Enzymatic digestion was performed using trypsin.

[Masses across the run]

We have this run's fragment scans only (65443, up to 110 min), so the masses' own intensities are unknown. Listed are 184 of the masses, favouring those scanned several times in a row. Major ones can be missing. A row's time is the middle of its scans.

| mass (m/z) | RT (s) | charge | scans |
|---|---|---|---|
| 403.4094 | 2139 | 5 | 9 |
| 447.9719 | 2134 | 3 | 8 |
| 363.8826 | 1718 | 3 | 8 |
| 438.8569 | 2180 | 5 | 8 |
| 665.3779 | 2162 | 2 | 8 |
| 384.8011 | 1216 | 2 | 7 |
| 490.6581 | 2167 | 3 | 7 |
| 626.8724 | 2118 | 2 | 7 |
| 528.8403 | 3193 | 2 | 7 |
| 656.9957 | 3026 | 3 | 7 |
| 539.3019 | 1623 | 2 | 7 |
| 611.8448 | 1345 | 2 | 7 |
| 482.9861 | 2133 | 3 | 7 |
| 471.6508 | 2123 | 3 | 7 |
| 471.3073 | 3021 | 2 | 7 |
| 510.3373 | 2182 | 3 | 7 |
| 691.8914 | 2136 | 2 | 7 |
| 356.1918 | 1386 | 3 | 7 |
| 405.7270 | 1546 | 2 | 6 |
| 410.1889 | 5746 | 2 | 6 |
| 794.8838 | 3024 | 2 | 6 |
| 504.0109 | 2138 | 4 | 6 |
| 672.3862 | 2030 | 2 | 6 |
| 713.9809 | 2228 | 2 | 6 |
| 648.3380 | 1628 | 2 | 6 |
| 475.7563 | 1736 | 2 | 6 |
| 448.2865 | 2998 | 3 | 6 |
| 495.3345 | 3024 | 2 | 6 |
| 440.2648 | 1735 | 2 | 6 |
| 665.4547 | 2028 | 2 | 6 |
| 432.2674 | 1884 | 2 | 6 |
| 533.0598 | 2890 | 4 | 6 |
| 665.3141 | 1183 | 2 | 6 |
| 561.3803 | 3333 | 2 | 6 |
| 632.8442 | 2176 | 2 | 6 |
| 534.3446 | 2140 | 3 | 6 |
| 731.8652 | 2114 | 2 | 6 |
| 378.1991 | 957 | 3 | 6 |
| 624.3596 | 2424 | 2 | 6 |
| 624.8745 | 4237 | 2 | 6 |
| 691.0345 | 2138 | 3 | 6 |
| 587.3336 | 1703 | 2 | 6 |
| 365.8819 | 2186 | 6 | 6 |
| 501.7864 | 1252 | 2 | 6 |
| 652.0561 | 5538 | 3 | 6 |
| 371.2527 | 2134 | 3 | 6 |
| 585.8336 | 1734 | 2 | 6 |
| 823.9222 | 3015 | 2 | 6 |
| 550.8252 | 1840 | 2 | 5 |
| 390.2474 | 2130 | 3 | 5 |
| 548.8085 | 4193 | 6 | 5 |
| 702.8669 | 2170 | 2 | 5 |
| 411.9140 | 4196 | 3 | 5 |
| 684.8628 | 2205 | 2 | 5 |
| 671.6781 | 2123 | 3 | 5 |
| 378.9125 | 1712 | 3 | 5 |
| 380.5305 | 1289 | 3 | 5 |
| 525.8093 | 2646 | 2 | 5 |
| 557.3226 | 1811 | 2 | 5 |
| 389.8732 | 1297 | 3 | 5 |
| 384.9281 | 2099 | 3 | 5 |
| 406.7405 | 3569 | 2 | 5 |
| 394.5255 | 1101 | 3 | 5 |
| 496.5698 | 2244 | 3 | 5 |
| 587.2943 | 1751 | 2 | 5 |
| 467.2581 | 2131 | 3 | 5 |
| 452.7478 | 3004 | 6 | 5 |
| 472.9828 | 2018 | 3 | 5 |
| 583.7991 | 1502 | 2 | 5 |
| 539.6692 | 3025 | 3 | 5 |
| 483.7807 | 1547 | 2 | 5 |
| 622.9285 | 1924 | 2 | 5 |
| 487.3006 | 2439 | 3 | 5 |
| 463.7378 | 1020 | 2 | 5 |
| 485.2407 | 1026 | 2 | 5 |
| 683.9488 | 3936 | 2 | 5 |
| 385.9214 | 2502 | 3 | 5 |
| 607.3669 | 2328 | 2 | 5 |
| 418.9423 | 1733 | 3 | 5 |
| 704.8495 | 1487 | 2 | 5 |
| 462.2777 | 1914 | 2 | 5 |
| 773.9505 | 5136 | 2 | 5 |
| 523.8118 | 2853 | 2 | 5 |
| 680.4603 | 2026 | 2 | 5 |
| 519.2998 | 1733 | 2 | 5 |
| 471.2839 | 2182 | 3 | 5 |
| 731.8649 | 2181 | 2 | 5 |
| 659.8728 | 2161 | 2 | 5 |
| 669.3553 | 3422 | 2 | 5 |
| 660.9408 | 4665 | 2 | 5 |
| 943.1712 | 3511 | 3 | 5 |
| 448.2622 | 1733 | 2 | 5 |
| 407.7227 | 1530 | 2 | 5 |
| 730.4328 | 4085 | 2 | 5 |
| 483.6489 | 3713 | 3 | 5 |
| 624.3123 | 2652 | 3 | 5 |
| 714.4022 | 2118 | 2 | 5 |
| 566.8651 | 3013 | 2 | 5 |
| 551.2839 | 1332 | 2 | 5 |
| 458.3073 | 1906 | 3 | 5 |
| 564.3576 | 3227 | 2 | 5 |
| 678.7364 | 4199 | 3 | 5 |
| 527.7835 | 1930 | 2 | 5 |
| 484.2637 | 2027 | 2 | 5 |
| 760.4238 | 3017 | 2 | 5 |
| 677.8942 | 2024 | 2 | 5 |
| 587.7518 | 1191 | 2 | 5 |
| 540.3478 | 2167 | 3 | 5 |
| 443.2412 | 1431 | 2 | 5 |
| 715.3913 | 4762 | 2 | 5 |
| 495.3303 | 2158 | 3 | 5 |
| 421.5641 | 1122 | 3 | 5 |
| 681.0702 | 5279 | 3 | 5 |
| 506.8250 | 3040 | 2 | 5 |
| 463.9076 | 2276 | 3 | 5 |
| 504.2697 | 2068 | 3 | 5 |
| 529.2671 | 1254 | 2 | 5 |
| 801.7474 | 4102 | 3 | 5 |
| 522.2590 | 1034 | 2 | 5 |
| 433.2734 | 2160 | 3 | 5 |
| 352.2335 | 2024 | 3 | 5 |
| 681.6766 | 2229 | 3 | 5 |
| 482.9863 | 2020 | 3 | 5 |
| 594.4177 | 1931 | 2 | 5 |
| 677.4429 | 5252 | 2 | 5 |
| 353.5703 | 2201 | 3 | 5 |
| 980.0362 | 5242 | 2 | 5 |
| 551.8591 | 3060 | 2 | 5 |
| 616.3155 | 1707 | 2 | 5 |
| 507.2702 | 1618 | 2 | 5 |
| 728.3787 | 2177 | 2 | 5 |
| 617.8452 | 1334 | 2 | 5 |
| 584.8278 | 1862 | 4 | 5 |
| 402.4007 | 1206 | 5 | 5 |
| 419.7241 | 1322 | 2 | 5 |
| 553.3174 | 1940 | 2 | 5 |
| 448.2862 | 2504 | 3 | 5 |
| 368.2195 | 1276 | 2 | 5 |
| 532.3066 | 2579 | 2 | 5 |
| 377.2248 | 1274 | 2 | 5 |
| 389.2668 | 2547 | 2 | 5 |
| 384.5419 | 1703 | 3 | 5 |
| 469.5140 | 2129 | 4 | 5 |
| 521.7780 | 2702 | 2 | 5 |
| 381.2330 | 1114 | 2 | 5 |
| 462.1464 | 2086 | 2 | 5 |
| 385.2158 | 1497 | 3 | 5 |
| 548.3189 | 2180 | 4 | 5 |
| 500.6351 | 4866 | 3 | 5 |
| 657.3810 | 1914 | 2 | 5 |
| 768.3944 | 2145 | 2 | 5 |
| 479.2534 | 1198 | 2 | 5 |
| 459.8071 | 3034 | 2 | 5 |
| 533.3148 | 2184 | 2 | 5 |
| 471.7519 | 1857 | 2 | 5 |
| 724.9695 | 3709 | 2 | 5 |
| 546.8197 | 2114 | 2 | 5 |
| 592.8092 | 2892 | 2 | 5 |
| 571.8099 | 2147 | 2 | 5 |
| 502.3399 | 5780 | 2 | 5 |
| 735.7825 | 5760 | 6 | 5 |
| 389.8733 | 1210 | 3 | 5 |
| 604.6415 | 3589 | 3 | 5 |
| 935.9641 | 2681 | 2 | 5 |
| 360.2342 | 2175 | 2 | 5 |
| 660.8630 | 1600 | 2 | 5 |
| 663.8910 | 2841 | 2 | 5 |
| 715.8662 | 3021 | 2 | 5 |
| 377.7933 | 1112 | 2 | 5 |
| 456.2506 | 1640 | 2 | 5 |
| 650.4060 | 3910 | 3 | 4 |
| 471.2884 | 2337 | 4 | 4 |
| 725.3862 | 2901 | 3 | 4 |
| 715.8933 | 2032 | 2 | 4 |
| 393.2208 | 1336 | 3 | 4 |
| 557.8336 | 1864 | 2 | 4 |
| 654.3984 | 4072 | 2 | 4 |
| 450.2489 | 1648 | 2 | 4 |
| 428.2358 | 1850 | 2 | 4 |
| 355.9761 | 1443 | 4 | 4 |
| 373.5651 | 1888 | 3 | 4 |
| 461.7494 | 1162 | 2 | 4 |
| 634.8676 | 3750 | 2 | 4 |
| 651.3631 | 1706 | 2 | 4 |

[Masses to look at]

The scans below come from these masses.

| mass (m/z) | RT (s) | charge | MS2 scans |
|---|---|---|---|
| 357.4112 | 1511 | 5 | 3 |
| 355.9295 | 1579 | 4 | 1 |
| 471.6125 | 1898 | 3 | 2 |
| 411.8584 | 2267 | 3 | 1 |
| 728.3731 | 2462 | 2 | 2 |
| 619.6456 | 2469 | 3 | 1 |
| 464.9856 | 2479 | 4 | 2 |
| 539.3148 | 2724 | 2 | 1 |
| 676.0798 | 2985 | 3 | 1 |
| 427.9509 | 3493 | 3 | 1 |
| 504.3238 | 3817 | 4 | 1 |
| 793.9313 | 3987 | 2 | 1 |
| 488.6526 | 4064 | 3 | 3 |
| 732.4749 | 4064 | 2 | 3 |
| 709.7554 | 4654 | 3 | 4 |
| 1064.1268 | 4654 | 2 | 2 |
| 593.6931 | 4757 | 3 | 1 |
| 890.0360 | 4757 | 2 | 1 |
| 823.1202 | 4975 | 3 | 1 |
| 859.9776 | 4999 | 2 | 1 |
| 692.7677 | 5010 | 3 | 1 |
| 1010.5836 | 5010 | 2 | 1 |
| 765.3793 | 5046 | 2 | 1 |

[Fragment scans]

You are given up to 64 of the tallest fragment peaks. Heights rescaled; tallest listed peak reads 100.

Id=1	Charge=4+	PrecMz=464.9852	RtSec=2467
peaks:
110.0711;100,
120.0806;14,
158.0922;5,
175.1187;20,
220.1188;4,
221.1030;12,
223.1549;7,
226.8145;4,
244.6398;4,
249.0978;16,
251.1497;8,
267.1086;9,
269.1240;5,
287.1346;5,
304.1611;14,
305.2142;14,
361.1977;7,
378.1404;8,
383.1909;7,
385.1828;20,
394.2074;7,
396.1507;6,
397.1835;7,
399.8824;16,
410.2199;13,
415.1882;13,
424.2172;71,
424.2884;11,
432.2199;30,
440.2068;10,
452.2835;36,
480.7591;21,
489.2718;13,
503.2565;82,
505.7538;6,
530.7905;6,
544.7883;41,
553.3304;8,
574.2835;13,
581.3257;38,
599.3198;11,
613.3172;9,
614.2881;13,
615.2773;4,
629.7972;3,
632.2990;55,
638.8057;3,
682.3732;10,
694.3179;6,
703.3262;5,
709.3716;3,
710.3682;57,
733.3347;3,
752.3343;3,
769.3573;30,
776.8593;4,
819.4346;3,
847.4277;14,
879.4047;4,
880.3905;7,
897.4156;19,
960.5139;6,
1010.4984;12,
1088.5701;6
Hits:
1) [TMTpro]-FEEHLQHEAQER (confidence 99%)
Annotation: 175.1187 (y(1)), 304.1611 (y(2)), 432.2199 (y(3)), 503.2565 (y(4)), 632.2990 (y(5)), 769.3573 (y(6)), 385.1828 (y(6) 2+), 897.4156 (y(7)), 1010.4984 (y(8)), 505.7538 (y(8) 2+), 574.2835 (y(9) 2+), 383.1909 (y(9) 3+), 638.8057 (y(10) 2+), 703.3262 (y(11) 2+), 452.2835 (b(1)), 581.3257 (b(2)), 710.3682 (b(3)), 847.4277 (b(4)), 424.2172 (b(4) 2+), 960.5139 (b(5)), 480.7591 (b(5) 2+), 1088.5701 (b(6)), 544.7883 (b(6) 2+), 613.3172 (b(7) 2+), 158.0922 (y(1)-NH3), 287.1346 (y(2)-NH3), 614.2881 (y(5)-H2O), 615.2773 (y(5)-NH3), 752.3343 (y(6)-NH3), 879.4047 (y(7)-H2O), 880.3905 (y(7)-NH3), 440.2068 (y(7)-H2O 2+), 629.7972 (y(10)-H2O 2+), 694.3179 (y(11)-H2O 2+), 424.2884 (a(1)), 553.3304 (a(2)), 682.3732 (a(3)), 819.4346 (a(4)), 223.1549 (internal HL-CO), 249.0978 (internal EH-H2O), 251.1497 (internal HL), 267.1086 (internal EH), 378.1404 (internal EEH-H2O), 396.1507 (internal EEH), 110.0711 (immonium H), 120.0806 (immonium F), 305.2142 (cleaved tag)

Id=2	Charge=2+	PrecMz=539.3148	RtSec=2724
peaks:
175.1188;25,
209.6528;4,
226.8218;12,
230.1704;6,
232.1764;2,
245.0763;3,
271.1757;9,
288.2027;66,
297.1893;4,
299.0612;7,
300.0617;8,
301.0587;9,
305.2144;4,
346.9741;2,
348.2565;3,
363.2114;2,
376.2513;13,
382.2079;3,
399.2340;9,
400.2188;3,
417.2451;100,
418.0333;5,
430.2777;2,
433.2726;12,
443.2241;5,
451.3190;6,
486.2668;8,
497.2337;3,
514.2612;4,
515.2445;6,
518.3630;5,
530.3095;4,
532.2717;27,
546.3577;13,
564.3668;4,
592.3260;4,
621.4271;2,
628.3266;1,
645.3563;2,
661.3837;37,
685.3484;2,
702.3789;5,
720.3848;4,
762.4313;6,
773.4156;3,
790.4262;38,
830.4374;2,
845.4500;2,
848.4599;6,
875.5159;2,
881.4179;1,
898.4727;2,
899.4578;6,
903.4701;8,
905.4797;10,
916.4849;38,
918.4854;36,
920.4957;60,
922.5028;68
Hits:
1) [TMTpro]-AGLN[Deamidated]EIR (confidence 99%)
Annotation: 175.1188 (y(1)), 288.2027 (y(2)), 417.2451 (y(3)), 532.2717 (y(4)), 645.3563 (y(5)), 702.3789 (y(6)), 376.2513 (b(1)), 433.2726 (b(2)), 546.3577 (b(3)), 661.3837 (b(4)), 790.4262 (b(5)), 271.1757 (y(2)-NH3), 399.2340 (y(3)-H2O), 400.2188 (y(3)-NH3), 514.2612 (y(4)-H2O), 515.2445 (y(4)-NH3), 628.3266 (y(5)-NH3), 685.3484 (y(6)-NH3), 348.2565 (a(1)), 518.3630 (a(3)), 762.4313 (a(5)), 530.3095 (precursor-H2O 2+), 245.0763 (internal N[Deamidated]E), 305.2144 (cleaved tag)

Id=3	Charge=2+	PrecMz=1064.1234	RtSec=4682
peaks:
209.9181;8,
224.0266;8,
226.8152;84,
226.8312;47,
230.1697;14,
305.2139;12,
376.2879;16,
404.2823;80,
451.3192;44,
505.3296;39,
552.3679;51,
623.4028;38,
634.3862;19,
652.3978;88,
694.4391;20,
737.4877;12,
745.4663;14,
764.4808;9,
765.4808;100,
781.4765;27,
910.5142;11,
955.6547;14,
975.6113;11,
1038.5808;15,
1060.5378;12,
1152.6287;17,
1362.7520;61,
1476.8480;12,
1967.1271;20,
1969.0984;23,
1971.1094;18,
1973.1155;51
Hits:
1) [TMTpro]-VTFLPINQESAATK[TMTpro] (confidence 99%)
Annotation: 451.3192 (y(1)), 552.3679 (y(2)), 623.4028 (y(3)), 694.4391 (y(4)), 781.4765 (y(5)), 910.5142 (y(6)), 1038.5808 (y(7)), 1362.7520 (y(10)), 404.2823 (b(1)), 505.3296 (b(2)), 652.3978 (b(3)), 765.4808 (b(4)), 975.6113 (b(6)), 634.3862 (b(3)-H2O), 376.2879 (a(1)), 737.4877 (a(4)), 305.2139 (cleaved tag)

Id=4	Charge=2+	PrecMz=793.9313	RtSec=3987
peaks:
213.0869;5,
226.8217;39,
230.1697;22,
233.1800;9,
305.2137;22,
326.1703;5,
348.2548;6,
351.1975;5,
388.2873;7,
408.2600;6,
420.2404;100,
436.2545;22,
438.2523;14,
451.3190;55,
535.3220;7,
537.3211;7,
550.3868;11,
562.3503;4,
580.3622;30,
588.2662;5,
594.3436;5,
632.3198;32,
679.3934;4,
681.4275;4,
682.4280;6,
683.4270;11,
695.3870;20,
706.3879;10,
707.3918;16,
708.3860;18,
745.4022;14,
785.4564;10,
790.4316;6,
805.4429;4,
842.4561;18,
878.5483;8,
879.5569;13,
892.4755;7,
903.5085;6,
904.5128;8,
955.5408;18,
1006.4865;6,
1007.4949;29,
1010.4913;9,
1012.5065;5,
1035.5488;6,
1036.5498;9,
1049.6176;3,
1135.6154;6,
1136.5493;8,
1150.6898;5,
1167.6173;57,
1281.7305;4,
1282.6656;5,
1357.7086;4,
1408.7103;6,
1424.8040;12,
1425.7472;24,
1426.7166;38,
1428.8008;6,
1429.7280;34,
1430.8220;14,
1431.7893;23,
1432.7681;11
Hits:
1) [TMTpro]-DPDIFDEK[TMTpro] (confidence 99%)
Annotation: 451.3190 (y(1)), 580.3622 (y(2)), 695.3870 (y(3)), 842.4561 (y(4)), 955.5408 (y(5)), 1167.6173 (y(7)), 420.2404 (b(1)), 632.3198 (b(3)), 745.4022 (b(4)), 892.4755 (b(5)), 1007.4949 (b(6)), 1136.5493 (b(7)), 562.3503 (y(2)-H2O), 213.0869 (internal PD), 326.1703 (internal PDI), 588.2662 (internal PDIFD), 305.2137 (cleaved tag)

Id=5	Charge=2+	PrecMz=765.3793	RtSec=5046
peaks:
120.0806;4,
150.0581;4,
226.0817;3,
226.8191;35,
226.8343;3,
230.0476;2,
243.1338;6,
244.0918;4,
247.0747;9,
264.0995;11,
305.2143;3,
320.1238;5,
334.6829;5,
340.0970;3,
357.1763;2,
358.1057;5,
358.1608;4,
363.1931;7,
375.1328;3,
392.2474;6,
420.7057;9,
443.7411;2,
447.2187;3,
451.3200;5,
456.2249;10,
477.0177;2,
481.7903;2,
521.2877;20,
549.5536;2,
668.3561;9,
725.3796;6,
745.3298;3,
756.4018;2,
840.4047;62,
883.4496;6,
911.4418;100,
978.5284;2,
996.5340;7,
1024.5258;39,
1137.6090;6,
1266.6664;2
Hits:
1) [TMTpro]-SEFGDAIIENM (confidence 99%)
Annotation: 150.0581 (y(1)), 264.0995 (y(2)), 392.2474 (b(1)), 521.2877 (b(2)), 668.3561 (b(3)), 725.3796 (b(4)), 840.4047 (b(5)), 911.4418 (b(6)), 1024.5258 (b(7)), 1137.6090 (b(8)), 247.0747 (y(2)-NH3), 375.1328 (y(3)-H2O), 883.4496 (a(6)), 996.5340 (a(7)), 226.0817 (internal EN-H2O), 243.1338 (internal IE), 244.0918 (internal EN), 320.1238 (internal FGD), 357.1763 (internal IEN), 120.0806 (immonium F), 305.2143 (cleaved tag)

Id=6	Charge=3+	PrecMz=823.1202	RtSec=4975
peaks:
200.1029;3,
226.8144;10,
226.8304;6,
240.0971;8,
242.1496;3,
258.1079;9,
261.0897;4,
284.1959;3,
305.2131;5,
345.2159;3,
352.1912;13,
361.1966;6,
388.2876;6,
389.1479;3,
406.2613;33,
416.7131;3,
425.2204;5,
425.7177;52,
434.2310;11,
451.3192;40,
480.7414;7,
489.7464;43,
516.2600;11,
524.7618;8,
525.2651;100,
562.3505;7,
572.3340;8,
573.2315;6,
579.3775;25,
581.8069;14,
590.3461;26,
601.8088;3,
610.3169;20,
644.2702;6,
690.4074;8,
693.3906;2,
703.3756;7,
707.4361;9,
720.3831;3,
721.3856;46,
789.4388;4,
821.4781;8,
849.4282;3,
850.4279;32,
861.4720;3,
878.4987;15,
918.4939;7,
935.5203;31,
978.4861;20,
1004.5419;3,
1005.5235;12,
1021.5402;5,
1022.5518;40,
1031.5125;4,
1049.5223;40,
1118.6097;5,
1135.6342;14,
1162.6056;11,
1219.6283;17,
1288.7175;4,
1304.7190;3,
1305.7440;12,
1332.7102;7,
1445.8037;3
Hits:
1) [TMTpro]-TPSMEQAIGLLSGGNQQK[TMTpro] (confidence 99%)
Annotation: 451.3192 (y(1)), 579.3775 (y(2)), 707.4361 (y(3)), 821.4781 (y(4)), 878.4987 (y(5)), 935.5203 (y(6)), 1022.5518 (y(7)), 1135.6342 (y(8)), 1305.7440 (y(10)), 406.2613 (b(1)), 590.3461 (b(3)), 721.3856 (b(4)), 850.4279 (b(5)), 978.4861 (b(6)), 1049.5223 (b(7)), 1162.6056 (b(8)), 1219.6283 (b(9)), 1332.7102 (b(10)), 1445.8037 (b(11)), 690.4074 (y(3)-NH3), 861.4720 (y(5)-NH3), 918.4939 (y(6)-NH3), 1004.5419 (y(7)-H2O), 1005.5235 (y(7)-NH3), 1118.6097 (y(8)-NH3), 1288.7175 (y(10)-NH3), 572.3340 (b(3)-H2O), 703.3756 (b(4)-H2O), 1031.5125 (b(7)-H2O), 562.3505 (a(3)), 693.3906 (a(4)), 1304.7190 (a(10)), 200.1029 (internal QA), 240.0971 (internal EQ-H2O), 242.1496 (internal AIG), 258.1079 (internal EQ), 261.0897 (internal ME), 284.1959 (internal IGL), 389.1479 (internal MEQ), 573.2315 (internal PSMEQ), 644.2702 (internal PSMEQA), 305.2131 (cleaved tag)

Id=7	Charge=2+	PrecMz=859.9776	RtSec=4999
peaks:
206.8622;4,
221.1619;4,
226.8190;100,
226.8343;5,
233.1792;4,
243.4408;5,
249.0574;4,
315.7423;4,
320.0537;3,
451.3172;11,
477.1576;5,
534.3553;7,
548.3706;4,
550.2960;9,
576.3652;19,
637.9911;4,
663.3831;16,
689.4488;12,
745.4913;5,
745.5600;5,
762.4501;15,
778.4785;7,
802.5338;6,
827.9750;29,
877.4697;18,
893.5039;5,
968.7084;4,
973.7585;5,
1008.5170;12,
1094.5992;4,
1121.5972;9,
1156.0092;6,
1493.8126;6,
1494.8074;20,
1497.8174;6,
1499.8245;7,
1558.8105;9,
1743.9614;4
Hits:
1) [TMTpro]-NMLVDMIM[Oxidation]K[TMTpro] (confidence 99%)
Annotation: 451.3172 (y(1)), 550.2960 (b(2)), 663.3831 (b(3)), 762.4501 (b(4)), 877.4697 (b(5)), 1008.5170 (b(6)), 1121.5972 (b(7)), 534.3553 (y(2)-CH4SO), 778.4785 (y(4)-CH4SO), 893.5039 (y(5)-CH4SO), 827.9750 (precursor-CH4SO 2+)

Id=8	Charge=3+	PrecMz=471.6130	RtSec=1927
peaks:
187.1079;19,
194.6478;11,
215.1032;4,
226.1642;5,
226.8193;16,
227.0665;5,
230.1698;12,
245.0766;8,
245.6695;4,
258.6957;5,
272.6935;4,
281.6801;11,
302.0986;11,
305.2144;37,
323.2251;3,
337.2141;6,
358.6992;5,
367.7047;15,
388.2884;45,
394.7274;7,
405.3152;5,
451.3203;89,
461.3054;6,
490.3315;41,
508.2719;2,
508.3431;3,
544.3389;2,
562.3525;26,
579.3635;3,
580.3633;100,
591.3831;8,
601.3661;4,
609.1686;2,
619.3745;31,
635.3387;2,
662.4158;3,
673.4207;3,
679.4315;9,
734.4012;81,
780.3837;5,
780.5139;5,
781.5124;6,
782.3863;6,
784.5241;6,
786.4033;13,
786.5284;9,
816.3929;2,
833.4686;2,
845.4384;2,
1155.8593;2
Hits:
1) K[TMTpro]GEDVEK[TMTpro] (confidence 75%)
Annotation: 451.3203 (y(1)), 226.1642 (y(1) 2+), 580.3633 (y(2)), 679.4315 (y(3)), 490.3315 (b(2)), 245.6695 (b(2) 2+), 619.3745 (b(3)), 734.4012 (b(4)), 367.7047 (b(4) 2+), 833.4686 (b(5)), 562.3525 (y(2)-H2O), 281.6801 (y(2)-H2O 2+), 601.3661 (b(3)-H2O), 358.6992 (b(4)-H2O 2+), 405.3152 (a(1)), 591.3831 (a(3)), 187.1079 (internal DV-CO), 215.1032 (internal DV), 227.0665 (internal ED-H2O), 245.0766 (internal ED), 302.0986 (internal GED), 305.2144 (cleaved tag)

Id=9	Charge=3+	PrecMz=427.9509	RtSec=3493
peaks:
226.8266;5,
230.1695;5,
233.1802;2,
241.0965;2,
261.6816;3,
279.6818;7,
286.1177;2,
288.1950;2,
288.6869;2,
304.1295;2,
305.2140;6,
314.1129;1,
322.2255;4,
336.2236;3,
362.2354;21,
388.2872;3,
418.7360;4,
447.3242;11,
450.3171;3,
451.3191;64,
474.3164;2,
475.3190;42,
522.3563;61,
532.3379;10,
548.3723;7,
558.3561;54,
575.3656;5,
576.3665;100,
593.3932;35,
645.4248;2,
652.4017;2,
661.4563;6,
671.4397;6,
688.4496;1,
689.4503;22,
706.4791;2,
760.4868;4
Hits:
1) [TMTpro]-GITIAAK[TMTpro] (confidence 98%)
Annotation: 451.3191 (y(1)), 522.3563 (y(2)), 261.6816 (y(2) 2+), 593.3932 (y(3)), 706.4791 (y(4)), 362.2354 (b(1)), 475.3190 (b(2)), 576.3665 (b(3)), 689.4503 (b(4)), 760.4868 (b(5)), 288.6869 (y(3)-NH3 2+), 558.3561 (b(3)-H2O), 671.4397 (b(4)-H2O), 447.3242 (a(2)), 548.3723 (a(3)), 661.4563 (a(4)), 305.2140 (cleaved tag)

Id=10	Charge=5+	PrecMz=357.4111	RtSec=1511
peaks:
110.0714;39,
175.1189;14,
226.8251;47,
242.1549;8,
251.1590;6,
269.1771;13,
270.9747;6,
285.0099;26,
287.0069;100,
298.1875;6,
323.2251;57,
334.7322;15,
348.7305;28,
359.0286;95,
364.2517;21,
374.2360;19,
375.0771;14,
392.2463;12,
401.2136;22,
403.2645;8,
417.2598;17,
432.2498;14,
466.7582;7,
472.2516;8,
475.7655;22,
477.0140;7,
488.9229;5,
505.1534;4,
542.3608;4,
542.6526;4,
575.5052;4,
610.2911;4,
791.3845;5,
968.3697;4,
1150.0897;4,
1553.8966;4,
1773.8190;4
Hits: not identified

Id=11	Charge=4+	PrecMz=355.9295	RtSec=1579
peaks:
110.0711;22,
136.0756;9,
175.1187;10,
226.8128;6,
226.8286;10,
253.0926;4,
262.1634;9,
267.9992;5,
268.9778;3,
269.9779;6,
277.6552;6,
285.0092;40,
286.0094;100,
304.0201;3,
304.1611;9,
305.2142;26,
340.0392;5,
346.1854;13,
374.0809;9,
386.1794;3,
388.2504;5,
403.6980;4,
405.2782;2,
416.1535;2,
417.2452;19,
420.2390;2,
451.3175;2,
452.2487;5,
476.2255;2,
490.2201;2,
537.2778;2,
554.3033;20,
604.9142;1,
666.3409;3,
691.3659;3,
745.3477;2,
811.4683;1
Hits:
1) [TMTpro]-M[Oxidation]YDHHLER (confidence 99%)
Annotation: 175.1187 (y(1)), 304.1611 (y(2)), 417.2452 (y(3)), 554.3033 (y(4)), 277.6552 (y(4) 2+), 691.3659 (y(5)), 346.1854 (y(5) 2+), 403.6980 (y(6) 2+), 452.2487 (b(1)), 537.2778 (y(4)-NH3), 476.2255 (y(7)-H2O 2+), 666.3409 (b(3)-CH4SO), 416.1535 (internal YDH), 110.0711 (immonium H), 136.0756 (immonium Y), 305.2142 (cleaved tag)

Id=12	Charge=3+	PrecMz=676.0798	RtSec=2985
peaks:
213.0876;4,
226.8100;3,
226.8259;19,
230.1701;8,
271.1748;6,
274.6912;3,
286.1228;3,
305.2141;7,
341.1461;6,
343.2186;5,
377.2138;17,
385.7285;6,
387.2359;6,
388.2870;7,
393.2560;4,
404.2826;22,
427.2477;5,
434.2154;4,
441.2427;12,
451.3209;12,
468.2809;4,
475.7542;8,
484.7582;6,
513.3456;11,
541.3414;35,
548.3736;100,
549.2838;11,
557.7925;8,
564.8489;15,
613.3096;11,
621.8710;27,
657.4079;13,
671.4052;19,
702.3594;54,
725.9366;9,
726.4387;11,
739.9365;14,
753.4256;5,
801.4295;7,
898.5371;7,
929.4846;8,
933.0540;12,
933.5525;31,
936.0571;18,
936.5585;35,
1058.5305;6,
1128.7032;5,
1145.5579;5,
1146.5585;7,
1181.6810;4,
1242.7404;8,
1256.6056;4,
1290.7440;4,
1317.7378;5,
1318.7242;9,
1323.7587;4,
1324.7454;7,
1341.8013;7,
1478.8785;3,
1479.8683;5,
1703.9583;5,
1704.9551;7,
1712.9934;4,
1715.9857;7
Hits:
1) [TMTpro]-YK[TMTpro]LDNVHPK[TMTpro] (confidence 99%)
Annotation: 451.3209 (y(1)), 548.3736 (y(2)), 274.6912 (y(2) 2+), 343.2186 (y(3) 2+), 898.5371 (y(5)), 468.2809 (b(1)), 1128.7032 (b(4)), 564.8489 (b(4) 2+), 1242.7404 (b(5)), 621.8710 (b(5) 2+), 1341.8013 (b(6)), 671.4052 (b(6) 2+), 1478.8785 (b(7)), 739.9365 (b(7) 2+), 305.2141 (cleaved tag)

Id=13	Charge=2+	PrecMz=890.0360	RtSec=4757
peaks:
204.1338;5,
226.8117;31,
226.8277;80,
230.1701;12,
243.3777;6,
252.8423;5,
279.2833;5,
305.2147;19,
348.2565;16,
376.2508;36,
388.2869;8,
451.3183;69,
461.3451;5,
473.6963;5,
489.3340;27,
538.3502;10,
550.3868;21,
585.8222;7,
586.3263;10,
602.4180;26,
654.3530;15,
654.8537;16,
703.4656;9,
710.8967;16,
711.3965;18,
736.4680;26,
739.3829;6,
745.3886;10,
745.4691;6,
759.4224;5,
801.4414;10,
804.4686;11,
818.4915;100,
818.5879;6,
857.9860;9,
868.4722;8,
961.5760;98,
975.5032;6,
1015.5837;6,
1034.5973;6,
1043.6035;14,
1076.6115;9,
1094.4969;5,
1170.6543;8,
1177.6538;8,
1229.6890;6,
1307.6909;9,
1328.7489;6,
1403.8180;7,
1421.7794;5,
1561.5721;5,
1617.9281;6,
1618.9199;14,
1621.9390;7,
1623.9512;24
Hits:
1) [TMTpro]-ALLTDPQWVK[TMTpro] (confidence 99%)
Annotation: 451.3183 (y(1)), 550.3868 (y(2)), 736.4680 (y(3)), 961.5760 (y(5)), 1076.6115 (y(6)), 1177.6538 (y(7)), 1403.8180 (y(9)), 376.2508 (b(1)), 489.3340 (b(2)), 602.4180 (b(3)), 703.4656 (b(4)), 818.4915 (b(5)), 1043.6035 (b(7)), 1229.6890 (b(8)), 1328.7489 (b(9)), 348.2565 (a(1)), 305.2147 (cleaved tag)

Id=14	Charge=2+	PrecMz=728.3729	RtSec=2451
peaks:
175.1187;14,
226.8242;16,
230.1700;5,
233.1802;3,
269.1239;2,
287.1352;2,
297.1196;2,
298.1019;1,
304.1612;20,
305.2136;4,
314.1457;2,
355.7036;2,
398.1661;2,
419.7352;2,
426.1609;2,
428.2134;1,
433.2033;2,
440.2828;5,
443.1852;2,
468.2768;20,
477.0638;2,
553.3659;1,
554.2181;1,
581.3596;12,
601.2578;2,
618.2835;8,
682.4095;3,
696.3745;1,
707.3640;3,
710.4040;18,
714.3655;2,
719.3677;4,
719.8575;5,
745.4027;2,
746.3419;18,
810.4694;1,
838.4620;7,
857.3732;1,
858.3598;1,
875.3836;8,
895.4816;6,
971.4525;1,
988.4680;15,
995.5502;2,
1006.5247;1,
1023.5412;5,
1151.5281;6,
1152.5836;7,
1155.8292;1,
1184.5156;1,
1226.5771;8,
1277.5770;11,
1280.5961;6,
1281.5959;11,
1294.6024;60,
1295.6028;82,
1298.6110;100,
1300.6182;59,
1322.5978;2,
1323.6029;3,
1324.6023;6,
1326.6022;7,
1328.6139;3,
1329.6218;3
Hits:
1) [TMTpro]-YLEQGQEER (confidence 99%)
Annotation: 175.1187 (y(1)), 304.1612 (y(2)), 433.2033 (y(3)), 618.2835 (y(5)), 746.3419 (y(6)), 875.3836 (y(7)), 988.4680 (y(8)), 468.2768 (b(1)), 581.3596 (b(2)), 710.4040 (b(3)), 838.4620 (b(4)), 895.4816 (b(5)), 1023.5412 (b(6)), 1152.5836 (b(7)), 287.1352 (y(2)-NH3), 601.2578 (y(5)-NH3), 857.3732 (y(7)-H2O), 858.3598 (y(7)-NH3), 440.2828 (a(1)), 553.3659 (a(2)), 682.4095 (a(3)), 810.4694 (a(4)), 995.5502 (a(6)), 719.3677 (precursor-H2O 2+), 719.8575 (precursor-NH3 2+), 314.1457 (internal QGQ), 428.2134 (internal LEQG), 443.1852 (internal EQGQ), 305.2136 (cleaved tag)

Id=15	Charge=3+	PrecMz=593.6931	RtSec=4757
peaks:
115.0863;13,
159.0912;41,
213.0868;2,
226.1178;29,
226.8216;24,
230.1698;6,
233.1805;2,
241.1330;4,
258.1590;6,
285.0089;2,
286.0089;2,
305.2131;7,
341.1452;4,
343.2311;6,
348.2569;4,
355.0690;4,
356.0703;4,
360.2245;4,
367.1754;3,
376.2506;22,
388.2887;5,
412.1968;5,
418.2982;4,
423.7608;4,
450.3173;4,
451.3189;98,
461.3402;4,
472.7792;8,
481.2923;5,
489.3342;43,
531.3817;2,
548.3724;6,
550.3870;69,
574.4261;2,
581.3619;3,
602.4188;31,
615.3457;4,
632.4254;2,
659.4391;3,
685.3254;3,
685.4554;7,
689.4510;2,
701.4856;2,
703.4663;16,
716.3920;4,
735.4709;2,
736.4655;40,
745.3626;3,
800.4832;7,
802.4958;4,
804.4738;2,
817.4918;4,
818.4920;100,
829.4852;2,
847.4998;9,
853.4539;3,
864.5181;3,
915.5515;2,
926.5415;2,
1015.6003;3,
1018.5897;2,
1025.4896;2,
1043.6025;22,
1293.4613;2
Same neutral mass as scan 13, at another charge and at about the same time. Shared peaks include that scan's b(2), b(3), b(4), b(5), b(7), y(1), y(2) and y(3).
Hits:
1) [TMTpro]-ALLTDPQWVK[TMTpro] (confidence 99%)
Annotation: 451.3189 (y(1)), 550.3870 (y(2)), 736.4655 (y(3)), 864.5181 (y(4)), 481.2923 (y(5) 2+), 376.2506 (b(1)), 489.3342 (b(2)), 602.4188 (b(3)), 703.4663 (b(4)), 818.4920 (b(5)), 915.5515 (b(6)), 1043.6025 (b(7)), 360.2245 (y(3)-NH3 2+), 847.4998 (y(4)-NH3), 472.7792 (y(5)-NH3 2+), 685.4554 (b(4)-H2O), 800.4832 (b(5)-H2O), 348.2569 (a(1)), 461.3402 (a(2)), 574.4261 (a(3)), 213.0868 (internal DP), 226.1178 (internal PQ), 341.1452 (internal DPQ), 412.1968 (internal PQW), 159.0912 (immonium W), 305.2131 (cleaved tag)

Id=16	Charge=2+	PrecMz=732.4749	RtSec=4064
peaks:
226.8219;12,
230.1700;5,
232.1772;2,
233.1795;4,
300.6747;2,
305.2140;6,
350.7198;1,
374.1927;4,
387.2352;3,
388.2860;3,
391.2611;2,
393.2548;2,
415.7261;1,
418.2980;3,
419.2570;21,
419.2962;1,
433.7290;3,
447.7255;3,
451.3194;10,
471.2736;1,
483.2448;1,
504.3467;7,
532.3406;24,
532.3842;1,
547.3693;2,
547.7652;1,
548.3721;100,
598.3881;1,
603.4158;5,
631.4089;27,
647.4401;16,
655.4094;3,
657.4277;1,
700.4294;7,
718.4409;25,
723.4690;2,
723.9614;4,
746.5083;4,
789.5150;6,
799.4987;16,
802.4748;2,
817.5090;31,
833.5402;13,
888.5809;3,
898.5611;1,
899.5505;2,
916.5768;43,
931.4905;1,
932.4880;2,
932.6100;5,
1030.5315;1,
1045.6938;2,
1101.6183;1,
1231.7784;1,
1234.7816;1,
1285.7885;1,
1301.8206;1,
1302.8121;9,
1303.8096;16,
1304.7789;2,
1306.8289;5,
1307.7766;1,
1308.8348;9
Hits:
1) [TMTpro]-NLVSVVPK[TMTpro] (confidence 99%)
Annotation: 451.3194 (y(1)), 548.3721 (y(2)), 647.4401 (y(3)), 746.5083 (y(4)), 833.5402 (y(5)), 932.6100 (y(6)), 1045.6938 (y(7)), 419.2570 (b(1)), 532.3406 (b(2)), 631.4089 (b(3)), 718.4409 (b(4)), 817.5090 (b(5)), 916.5768 (b(6)), 700.4294 (b(4)-H2O), 799.4987 (b(5)-H2O), 898.5611 (b(6)-H2O), 899.5505 (b(6)-NH3), 391.2611 (a(1)), 504.3467 (a(2)), 603.4158 (a(3)), 789.5150 (a(5)), 888.5809 (a(6)), 723.4690 (precursor-H2O 2+), 723.9614 (precursor-NH3 2+), 305.2140 (cleaved tag)

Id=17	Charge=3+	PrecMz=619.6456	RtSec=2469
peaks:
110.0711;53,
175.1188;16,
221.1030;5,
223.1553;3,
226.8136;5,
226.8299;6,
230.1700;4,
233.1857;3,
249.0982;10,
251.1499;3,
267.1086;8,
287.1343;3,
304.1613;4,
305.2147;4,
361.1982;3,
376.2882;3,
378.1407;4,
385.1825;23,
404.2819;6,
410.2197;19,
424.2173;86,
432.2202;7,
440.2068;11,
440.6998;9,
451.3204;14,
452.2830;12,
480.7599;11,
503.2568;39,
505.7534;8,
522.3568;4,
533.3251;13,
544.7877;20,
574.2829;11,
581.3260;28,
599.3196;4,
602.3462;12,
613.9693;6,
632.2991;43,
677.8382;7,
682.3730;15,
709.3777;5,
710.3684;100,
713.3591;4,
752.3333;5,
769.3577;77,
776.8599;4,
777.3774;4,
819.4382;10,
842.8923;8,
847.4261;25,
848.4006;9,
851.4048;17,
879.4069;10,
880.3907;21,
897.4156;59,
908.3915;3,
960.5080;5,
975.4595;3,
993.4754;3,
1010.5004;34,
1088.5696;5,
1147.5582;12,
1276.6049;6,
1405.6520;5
Same neutral mass as scan 1, at another charge and at about the same time. The peaks in common include scan 1's y(4), y(5), y(6), y(6) 2+, y(7), y(8), y(8) 2+ and y(9) 2+.
Hits:
1) [TMTpro]-FEEHLQHEAQER (confidence 99%)
Annotation: 175.1188 (y(1)), 304.1613 (y(2)), 432.2202 (y(3)), 503.2568 (y(4)), 632.2991 (y(5)), 769.3577 (y(6)), 385.1825 (y(6) 2+), 897.4156 (y(7)), 1010.5004 (y(8)), 505.7534 (y(8) 2+), 1147.5582 (y(9)), 574.2829 (y(9) 2+), 1276.6049 (y(10)), 1405.6520 (y(11)), 452.2830 (b(1)), 581.3260 (b(2)), 710.3684 (b(3)), 847.4261 (b(4)), 424.2173 (b(4) 2+), 960.5080 (b(5)), 480.7599 (b(5) 2+), 1088.5696 (b(6)), 544.7877 (b(6) 2+), 677.8382 (b(8) 2+), 713.3591 (b(9) 2+), 287.1343 (y(2)-NH3), 752.3333 (y(6)-NH3), 879.4069 (y(7)-H2O), 880.3907 (y(7)-NH3), 440.2068 (y(7)-H2O 2+), 440.6998 (y(7)-NH3 2+), 993.4754 (y(8)-NH3), 682.3730 (a(3)), 613.9693 (precursor-NH3 3+), 223.1553 (internal HL-CO), 249.0982 (internal EH-H2O), 251.1499 (internal HL), 267.1086 (internal EH), 110.0711 (immonium H), 305.2147 (cleaved tag)

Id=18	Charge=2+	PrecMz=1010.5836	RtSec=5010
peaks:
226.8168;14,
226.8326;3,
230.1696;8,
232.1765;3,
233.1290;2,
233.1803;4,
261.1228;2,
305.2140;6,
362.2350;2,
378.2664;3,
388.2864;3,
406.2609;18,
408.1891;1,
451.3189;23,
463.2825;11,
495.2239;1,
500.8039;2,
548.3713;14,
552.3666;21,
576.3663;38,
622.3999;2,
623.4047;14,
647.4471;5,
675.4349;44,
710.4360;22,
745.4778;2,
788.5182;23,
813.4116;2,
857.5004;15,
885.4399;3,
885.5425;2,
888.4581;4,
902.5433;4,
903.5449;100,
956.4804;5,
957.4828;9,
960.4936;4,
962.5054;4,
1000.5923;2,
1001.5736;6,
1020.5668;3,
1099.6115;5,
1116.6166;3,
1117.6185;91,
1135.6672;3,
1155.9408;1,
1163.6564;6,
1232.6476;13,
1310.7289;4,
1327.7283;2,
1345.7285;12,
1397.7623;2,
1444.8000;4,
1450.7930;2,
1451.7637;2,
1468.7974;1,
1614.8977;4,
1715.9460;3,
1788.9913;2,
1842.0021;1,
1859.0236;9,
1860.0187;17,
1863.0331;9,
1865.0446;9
Hits:
1) [TMTpro]-TGLVLDPYFSATK[TMTpro] (confidence 99%)
Annotation: 451.3189 (y(1)), 552.3666 (y(2)), 623.4047 (y(3)), 710.4360 (y(4)), 857.5004 (y(5)), 1020.5668 (y(6)), 1117.6185 (y(7)), 1232.6476 (y(8)), 1345.7285 (y(9)), 1444.8000 (y(10)), 1614.8977 (y(12)), 406.2609 (b(1)), 463.2825 (b(2)), 576.3663 (b(3)), 675.4349 (b(4)), 788.5182 (b(5)), 903.5449 (b(6)), 1000.5923 (b(7)), 1163.6564 (b(8)), 1310.7289 (b(9)), 1397.7623 (b(10)), 1468.7974 (b(11)), 1099.6115 (y(7)-H2O), 1327.7283 (y(9)-H2O), 885.5425 (b(6)-H2O), 1450.7930 (b(11)-H2O), 378.2664 (a(1)), 548.3713 (a(3)), 1135.6672 (a(8)), 1001.5736 (precursor-H2O 2+), 233.1290 (internal PY-CO), 261.1228 (internal PY), 408.1891 (internal PYF), 495.2239 (internal PYFS), 305.2140 (cleaved tag)

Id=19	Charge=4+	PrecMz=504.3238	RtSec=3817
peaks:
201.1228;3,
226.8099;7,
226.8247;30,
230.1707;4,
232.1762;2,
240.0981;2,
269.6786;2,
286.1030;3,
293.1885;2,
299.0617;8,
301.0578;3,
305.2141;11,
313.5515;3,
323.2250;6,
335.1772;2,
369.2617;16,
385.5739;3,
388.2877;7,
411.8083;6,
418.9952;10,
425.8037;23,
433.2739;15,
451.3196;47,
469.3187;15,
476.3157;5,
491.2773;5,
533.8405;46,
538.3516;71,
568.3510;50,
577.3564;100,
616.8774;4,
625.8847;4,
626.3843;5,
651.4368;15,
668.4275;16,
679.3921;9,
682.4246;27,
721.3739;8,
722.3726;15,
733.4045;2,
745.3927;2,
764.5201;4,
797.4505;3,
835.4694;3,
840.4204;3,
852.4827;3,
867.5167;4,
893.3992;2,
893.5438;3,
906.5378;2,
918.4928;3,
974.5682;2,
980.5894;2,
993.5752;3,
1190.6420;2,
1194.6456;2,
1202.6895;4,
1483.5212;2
Hits:
1) [TMTpro]-K[TMTpro]ISESPLLSK[TMTpro] (confidence 99%)
Annotation: 451.3196 (y(1)), 538.3516 (y(2)), 269.6786 (y(2) 2+), 651.4368 (y(3)), 764.5201 (y(4)), 369.2617 (b(1) 2+), 425.8037 (b(2) 2+), 469.3187 (b(3) 2+), 533.8405 (b(4) 2+), 577.3564 (b(5) 2+), 625.8847 (b(6) 2+), 682.4246 (b(7) 2+), 568.3510 (b(5)-H2O 2+), 616.8774 (b(6)-H2O 2+), 201.1228 (internal IS), 305.2141 (cleaved tag), 626.3843 (b(6) 2+ iso1)

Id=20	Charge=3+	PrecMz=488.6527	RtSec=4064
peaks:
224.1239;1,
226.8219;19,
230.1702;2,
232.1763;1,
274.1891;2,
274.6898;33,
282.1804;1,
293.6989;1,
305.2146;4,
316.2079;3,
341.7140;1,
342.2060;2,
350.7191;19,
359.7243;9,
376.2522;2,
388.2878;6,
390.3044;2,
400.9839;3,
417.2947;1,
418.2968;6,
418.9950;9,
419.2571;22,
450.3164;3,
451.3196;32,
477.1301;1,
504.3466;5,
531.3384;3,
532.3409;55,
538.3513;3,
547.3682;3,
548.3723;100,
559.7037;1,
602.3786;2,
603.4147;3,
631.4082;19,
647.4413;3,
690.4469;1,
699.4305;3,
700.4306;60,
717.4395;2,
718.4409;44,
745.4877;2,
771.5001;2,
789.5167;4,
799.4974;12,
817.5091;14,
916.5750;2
Same neutral mass as scan 16, at another charge and at about the same time. Recurring here: scan 16's b(2), b(3), b(4), b(5), b(6), y(1), y(2) and y(3).
Hits:
1) [TMTpro]-NLVSVVPK[TMTpro] (confidence 99%)
Annotation: 451.3196 (y(1)), 548.3723 (y(2)), 274.6898 (y(2) 2+), 647.4413 (y(3)), 419.2571 (b(1)), 532.3409 (b(2)), 631.4082 (b(3)), 718.4409 (b(4)), 817.5091 (b(5)), 916.5750 (b(6)), 700.4306 (b(4)-H2O), 799.4974 (b(5)-H2O), 504.3466 (a(2)), 603.4147 (a(3)), 690.4469 (a(4)), 789.5167 (a(5)), 305.2146 (cleaved tag)

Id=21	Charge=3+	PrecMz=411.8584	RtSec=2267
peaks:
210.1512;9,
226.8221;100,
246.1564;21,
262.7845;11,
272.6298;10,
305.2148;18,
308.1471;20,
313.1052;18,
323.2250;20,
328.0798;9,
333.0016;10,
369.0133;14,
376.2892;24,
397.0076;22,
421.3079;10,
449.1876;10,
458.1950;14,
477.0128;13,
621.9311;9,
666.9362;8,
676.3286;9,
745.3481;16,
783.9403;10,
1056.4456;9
Hits: unidentified

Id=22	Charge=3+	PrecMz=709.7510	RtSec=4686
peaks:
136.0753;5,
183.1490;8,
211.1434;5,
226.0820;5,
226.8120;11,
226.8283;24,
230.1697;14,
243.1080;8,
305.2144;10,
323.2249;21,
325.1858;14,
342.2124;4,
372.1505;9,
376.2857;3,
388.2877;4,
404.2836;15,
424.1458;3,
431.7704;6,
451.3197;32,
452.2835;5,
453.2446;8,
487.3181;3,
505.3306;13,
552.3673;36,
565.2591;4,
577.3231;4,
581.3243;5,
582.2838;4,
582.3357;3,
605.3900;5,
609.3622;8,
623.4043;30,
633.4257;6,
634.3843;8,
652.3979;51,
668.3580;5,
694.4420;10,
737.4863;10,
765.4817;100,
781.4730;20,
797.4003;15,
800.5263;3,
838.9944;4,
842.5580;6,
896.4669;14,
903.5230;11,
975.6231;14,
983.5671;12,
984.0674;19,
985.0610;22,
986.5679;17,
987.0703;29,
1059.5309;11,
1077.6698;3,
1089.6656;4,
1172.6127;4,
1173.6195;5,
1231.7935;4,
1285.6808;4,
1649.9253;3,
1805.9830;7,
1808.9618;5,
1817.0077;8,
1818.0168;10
Same neutral mass as scan 3, in a different charge state and at about the same time. Shared peaks include that scan's b(3), b(4), b(6), y(1), y(2), y(3), y(4) and y(5).
Hits:
1) [TMTpro]-VTFLPINQESAATK[TMTpro] (confidence 99%)
Annotation: 451.3197 (y(1)), 552.3673 (y(2)), 623.4043 (y(3)), 694.4420 (y(4)), 781.4730 (y(5)), 404.2836 (b(1)), 505.3306 (b(2)), 652.3979 (b(3)), 765.4817 (b(4)), 975.6231 (b(6)), 1089.6656 (b(7)), 605.3900 (y(3)-H2O), 487.3181 (b(2)-H2O), 634.3843 (b(3)-H2O), 376.2857 (a(1)), 737.4863 (a(4)), 183.1490 (internal LP-CO), 211.1434 (internal LP), 243.1080 (internal NQ), 325.1858 (internal PIN), 372.1505 (internal NQE), 453.2446 (internal PINQ), 582.2838 (internal PINQE), 305.2144 (cleaved tag)

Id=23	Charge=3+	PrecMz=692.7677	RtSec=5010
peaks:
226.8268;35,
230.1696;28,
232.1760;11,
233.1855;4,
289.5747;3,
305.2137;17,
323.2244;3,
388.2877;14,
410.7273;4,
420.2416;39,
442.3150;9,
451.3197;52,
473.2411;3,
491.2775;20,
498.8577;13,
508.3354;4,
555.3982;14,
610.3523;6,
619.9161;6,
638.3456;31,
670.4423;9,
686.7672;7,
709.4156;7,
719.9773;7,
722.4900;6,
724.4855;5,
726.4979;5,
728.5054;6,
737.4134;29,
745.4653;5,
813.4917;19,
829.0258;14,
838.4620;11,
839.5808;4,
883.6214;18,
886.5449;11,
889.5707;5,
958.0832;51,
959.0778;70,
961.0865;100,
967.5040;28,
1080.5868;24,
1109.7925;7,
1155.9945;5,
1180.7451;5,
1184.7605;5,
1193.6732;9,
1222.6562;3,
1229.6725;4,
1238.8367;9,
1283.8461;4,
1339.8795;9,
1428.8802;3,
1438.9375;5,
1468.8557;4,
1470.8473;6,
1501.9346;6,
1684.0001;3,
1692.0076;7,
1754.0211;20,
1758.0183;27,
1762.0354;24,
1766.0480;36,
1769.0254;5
Hits:
1) [TMTpro]-DAFVTELLK[TMTpro]K[TMTpro] (confidence 99%)
Annotation: 451.3197 (y(1)), 883.6214 (y(2)), 442.3150 (y(2) 2+), 498.8577 (y(3) 2+), 1109.7925 (y(4)), 555.3982 (y(4) 2+), 1238.8367 (y(5)), 619.9161 (y(5) 2+), 1339.8795 (y(6)), 670.4423 (y(6) 2+), 1438.9375 (y(7)), 719.9773 (y(7) 2+), 829.0258 (y(9) 2+), 420.2416 (b(1)), 491.2775 (b(2)), 638.3456 (b(3)), 737.4134 (b(4)), 838.4620 (b(5)), 967.5040 (b(6)), 1080.5868 (b(7)), 1193.6732 (b(8)), 813.4917 (b(9) 2+), 610.3523 (a(3)), 709.4156 (a(4)), 686.7672 (precursor-H2O 3+), 305.2137 (cleaved tag)

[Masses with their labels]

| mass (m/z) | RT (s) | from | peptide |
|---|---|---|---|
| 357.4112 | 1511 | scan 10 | unknown |
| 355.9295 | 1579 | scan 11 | [TMTpro]-M[Oxidation]YDHHLER |
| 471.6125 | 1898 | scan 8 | K[TMTpro]GEDVEK[TMTpro] (uncertain) |
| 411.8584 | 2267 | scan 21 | unknown |
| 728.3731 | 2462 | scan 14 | [TMTpro]-YLEQGQEER |
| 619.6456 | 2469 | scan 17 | [TMTpro]-FEEHLQHEAQER |
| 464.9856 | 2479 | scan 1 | [TMTpro]-FEEHLQHEAQER |
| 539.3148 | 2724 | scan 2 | [TMTpro]-AGLN[Deamidated]EIR |
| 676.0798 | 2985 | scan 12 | [TMTpro]-YK[TMTpro]LDNVHPK[TMTpro] |
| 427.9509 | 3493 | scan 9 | [TMTpro]-GITIAAK[TMTpro] |
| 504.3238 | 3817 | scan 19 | [TMTpro]-K[TMTpro]ISESPLLSK[TMTpro] |
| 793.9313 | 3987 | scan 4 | [TMTpro]-DPDIFDEK[TMTpro] |
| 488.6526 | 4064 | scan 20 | [TMTpro]-NLVSVVPK[TMTpro] |
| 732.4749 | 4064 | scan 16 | [TMTpro]-NLVSVVPK[TMTpro] |
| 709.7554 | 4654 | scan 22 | [TMTpro]-VTFLPINQESAATK[TMTpro] |
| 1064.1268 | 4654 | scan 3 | [TMTpro]-VTFLPINQESAATK[TMTpro] |
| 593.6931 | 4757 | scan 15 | [TMTpro]-ALLTDPQWVK[TMTpro] |
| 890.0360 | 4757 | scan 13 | [TMTpro]-ALLTDPQWVK[TMTpro] |
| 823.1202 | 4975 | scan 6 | [TMTpro]-TPSMEQAIGLLSGGNQQK[TMTpro] |
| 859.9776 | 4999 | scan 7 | [TMTpro]-NMLVDMIM[Oxidation]K[TMTpro] |
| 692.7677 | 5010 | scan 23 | [TMTpro]-DAFVTELLK[TMTpro]K[TMTpro] |
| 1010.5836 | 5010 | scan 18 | [TMTpro]-TGLVLDPYFSATK[TMTpro] |
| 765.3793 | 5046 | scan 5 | [TMTpro]-SEFGDAIIENM |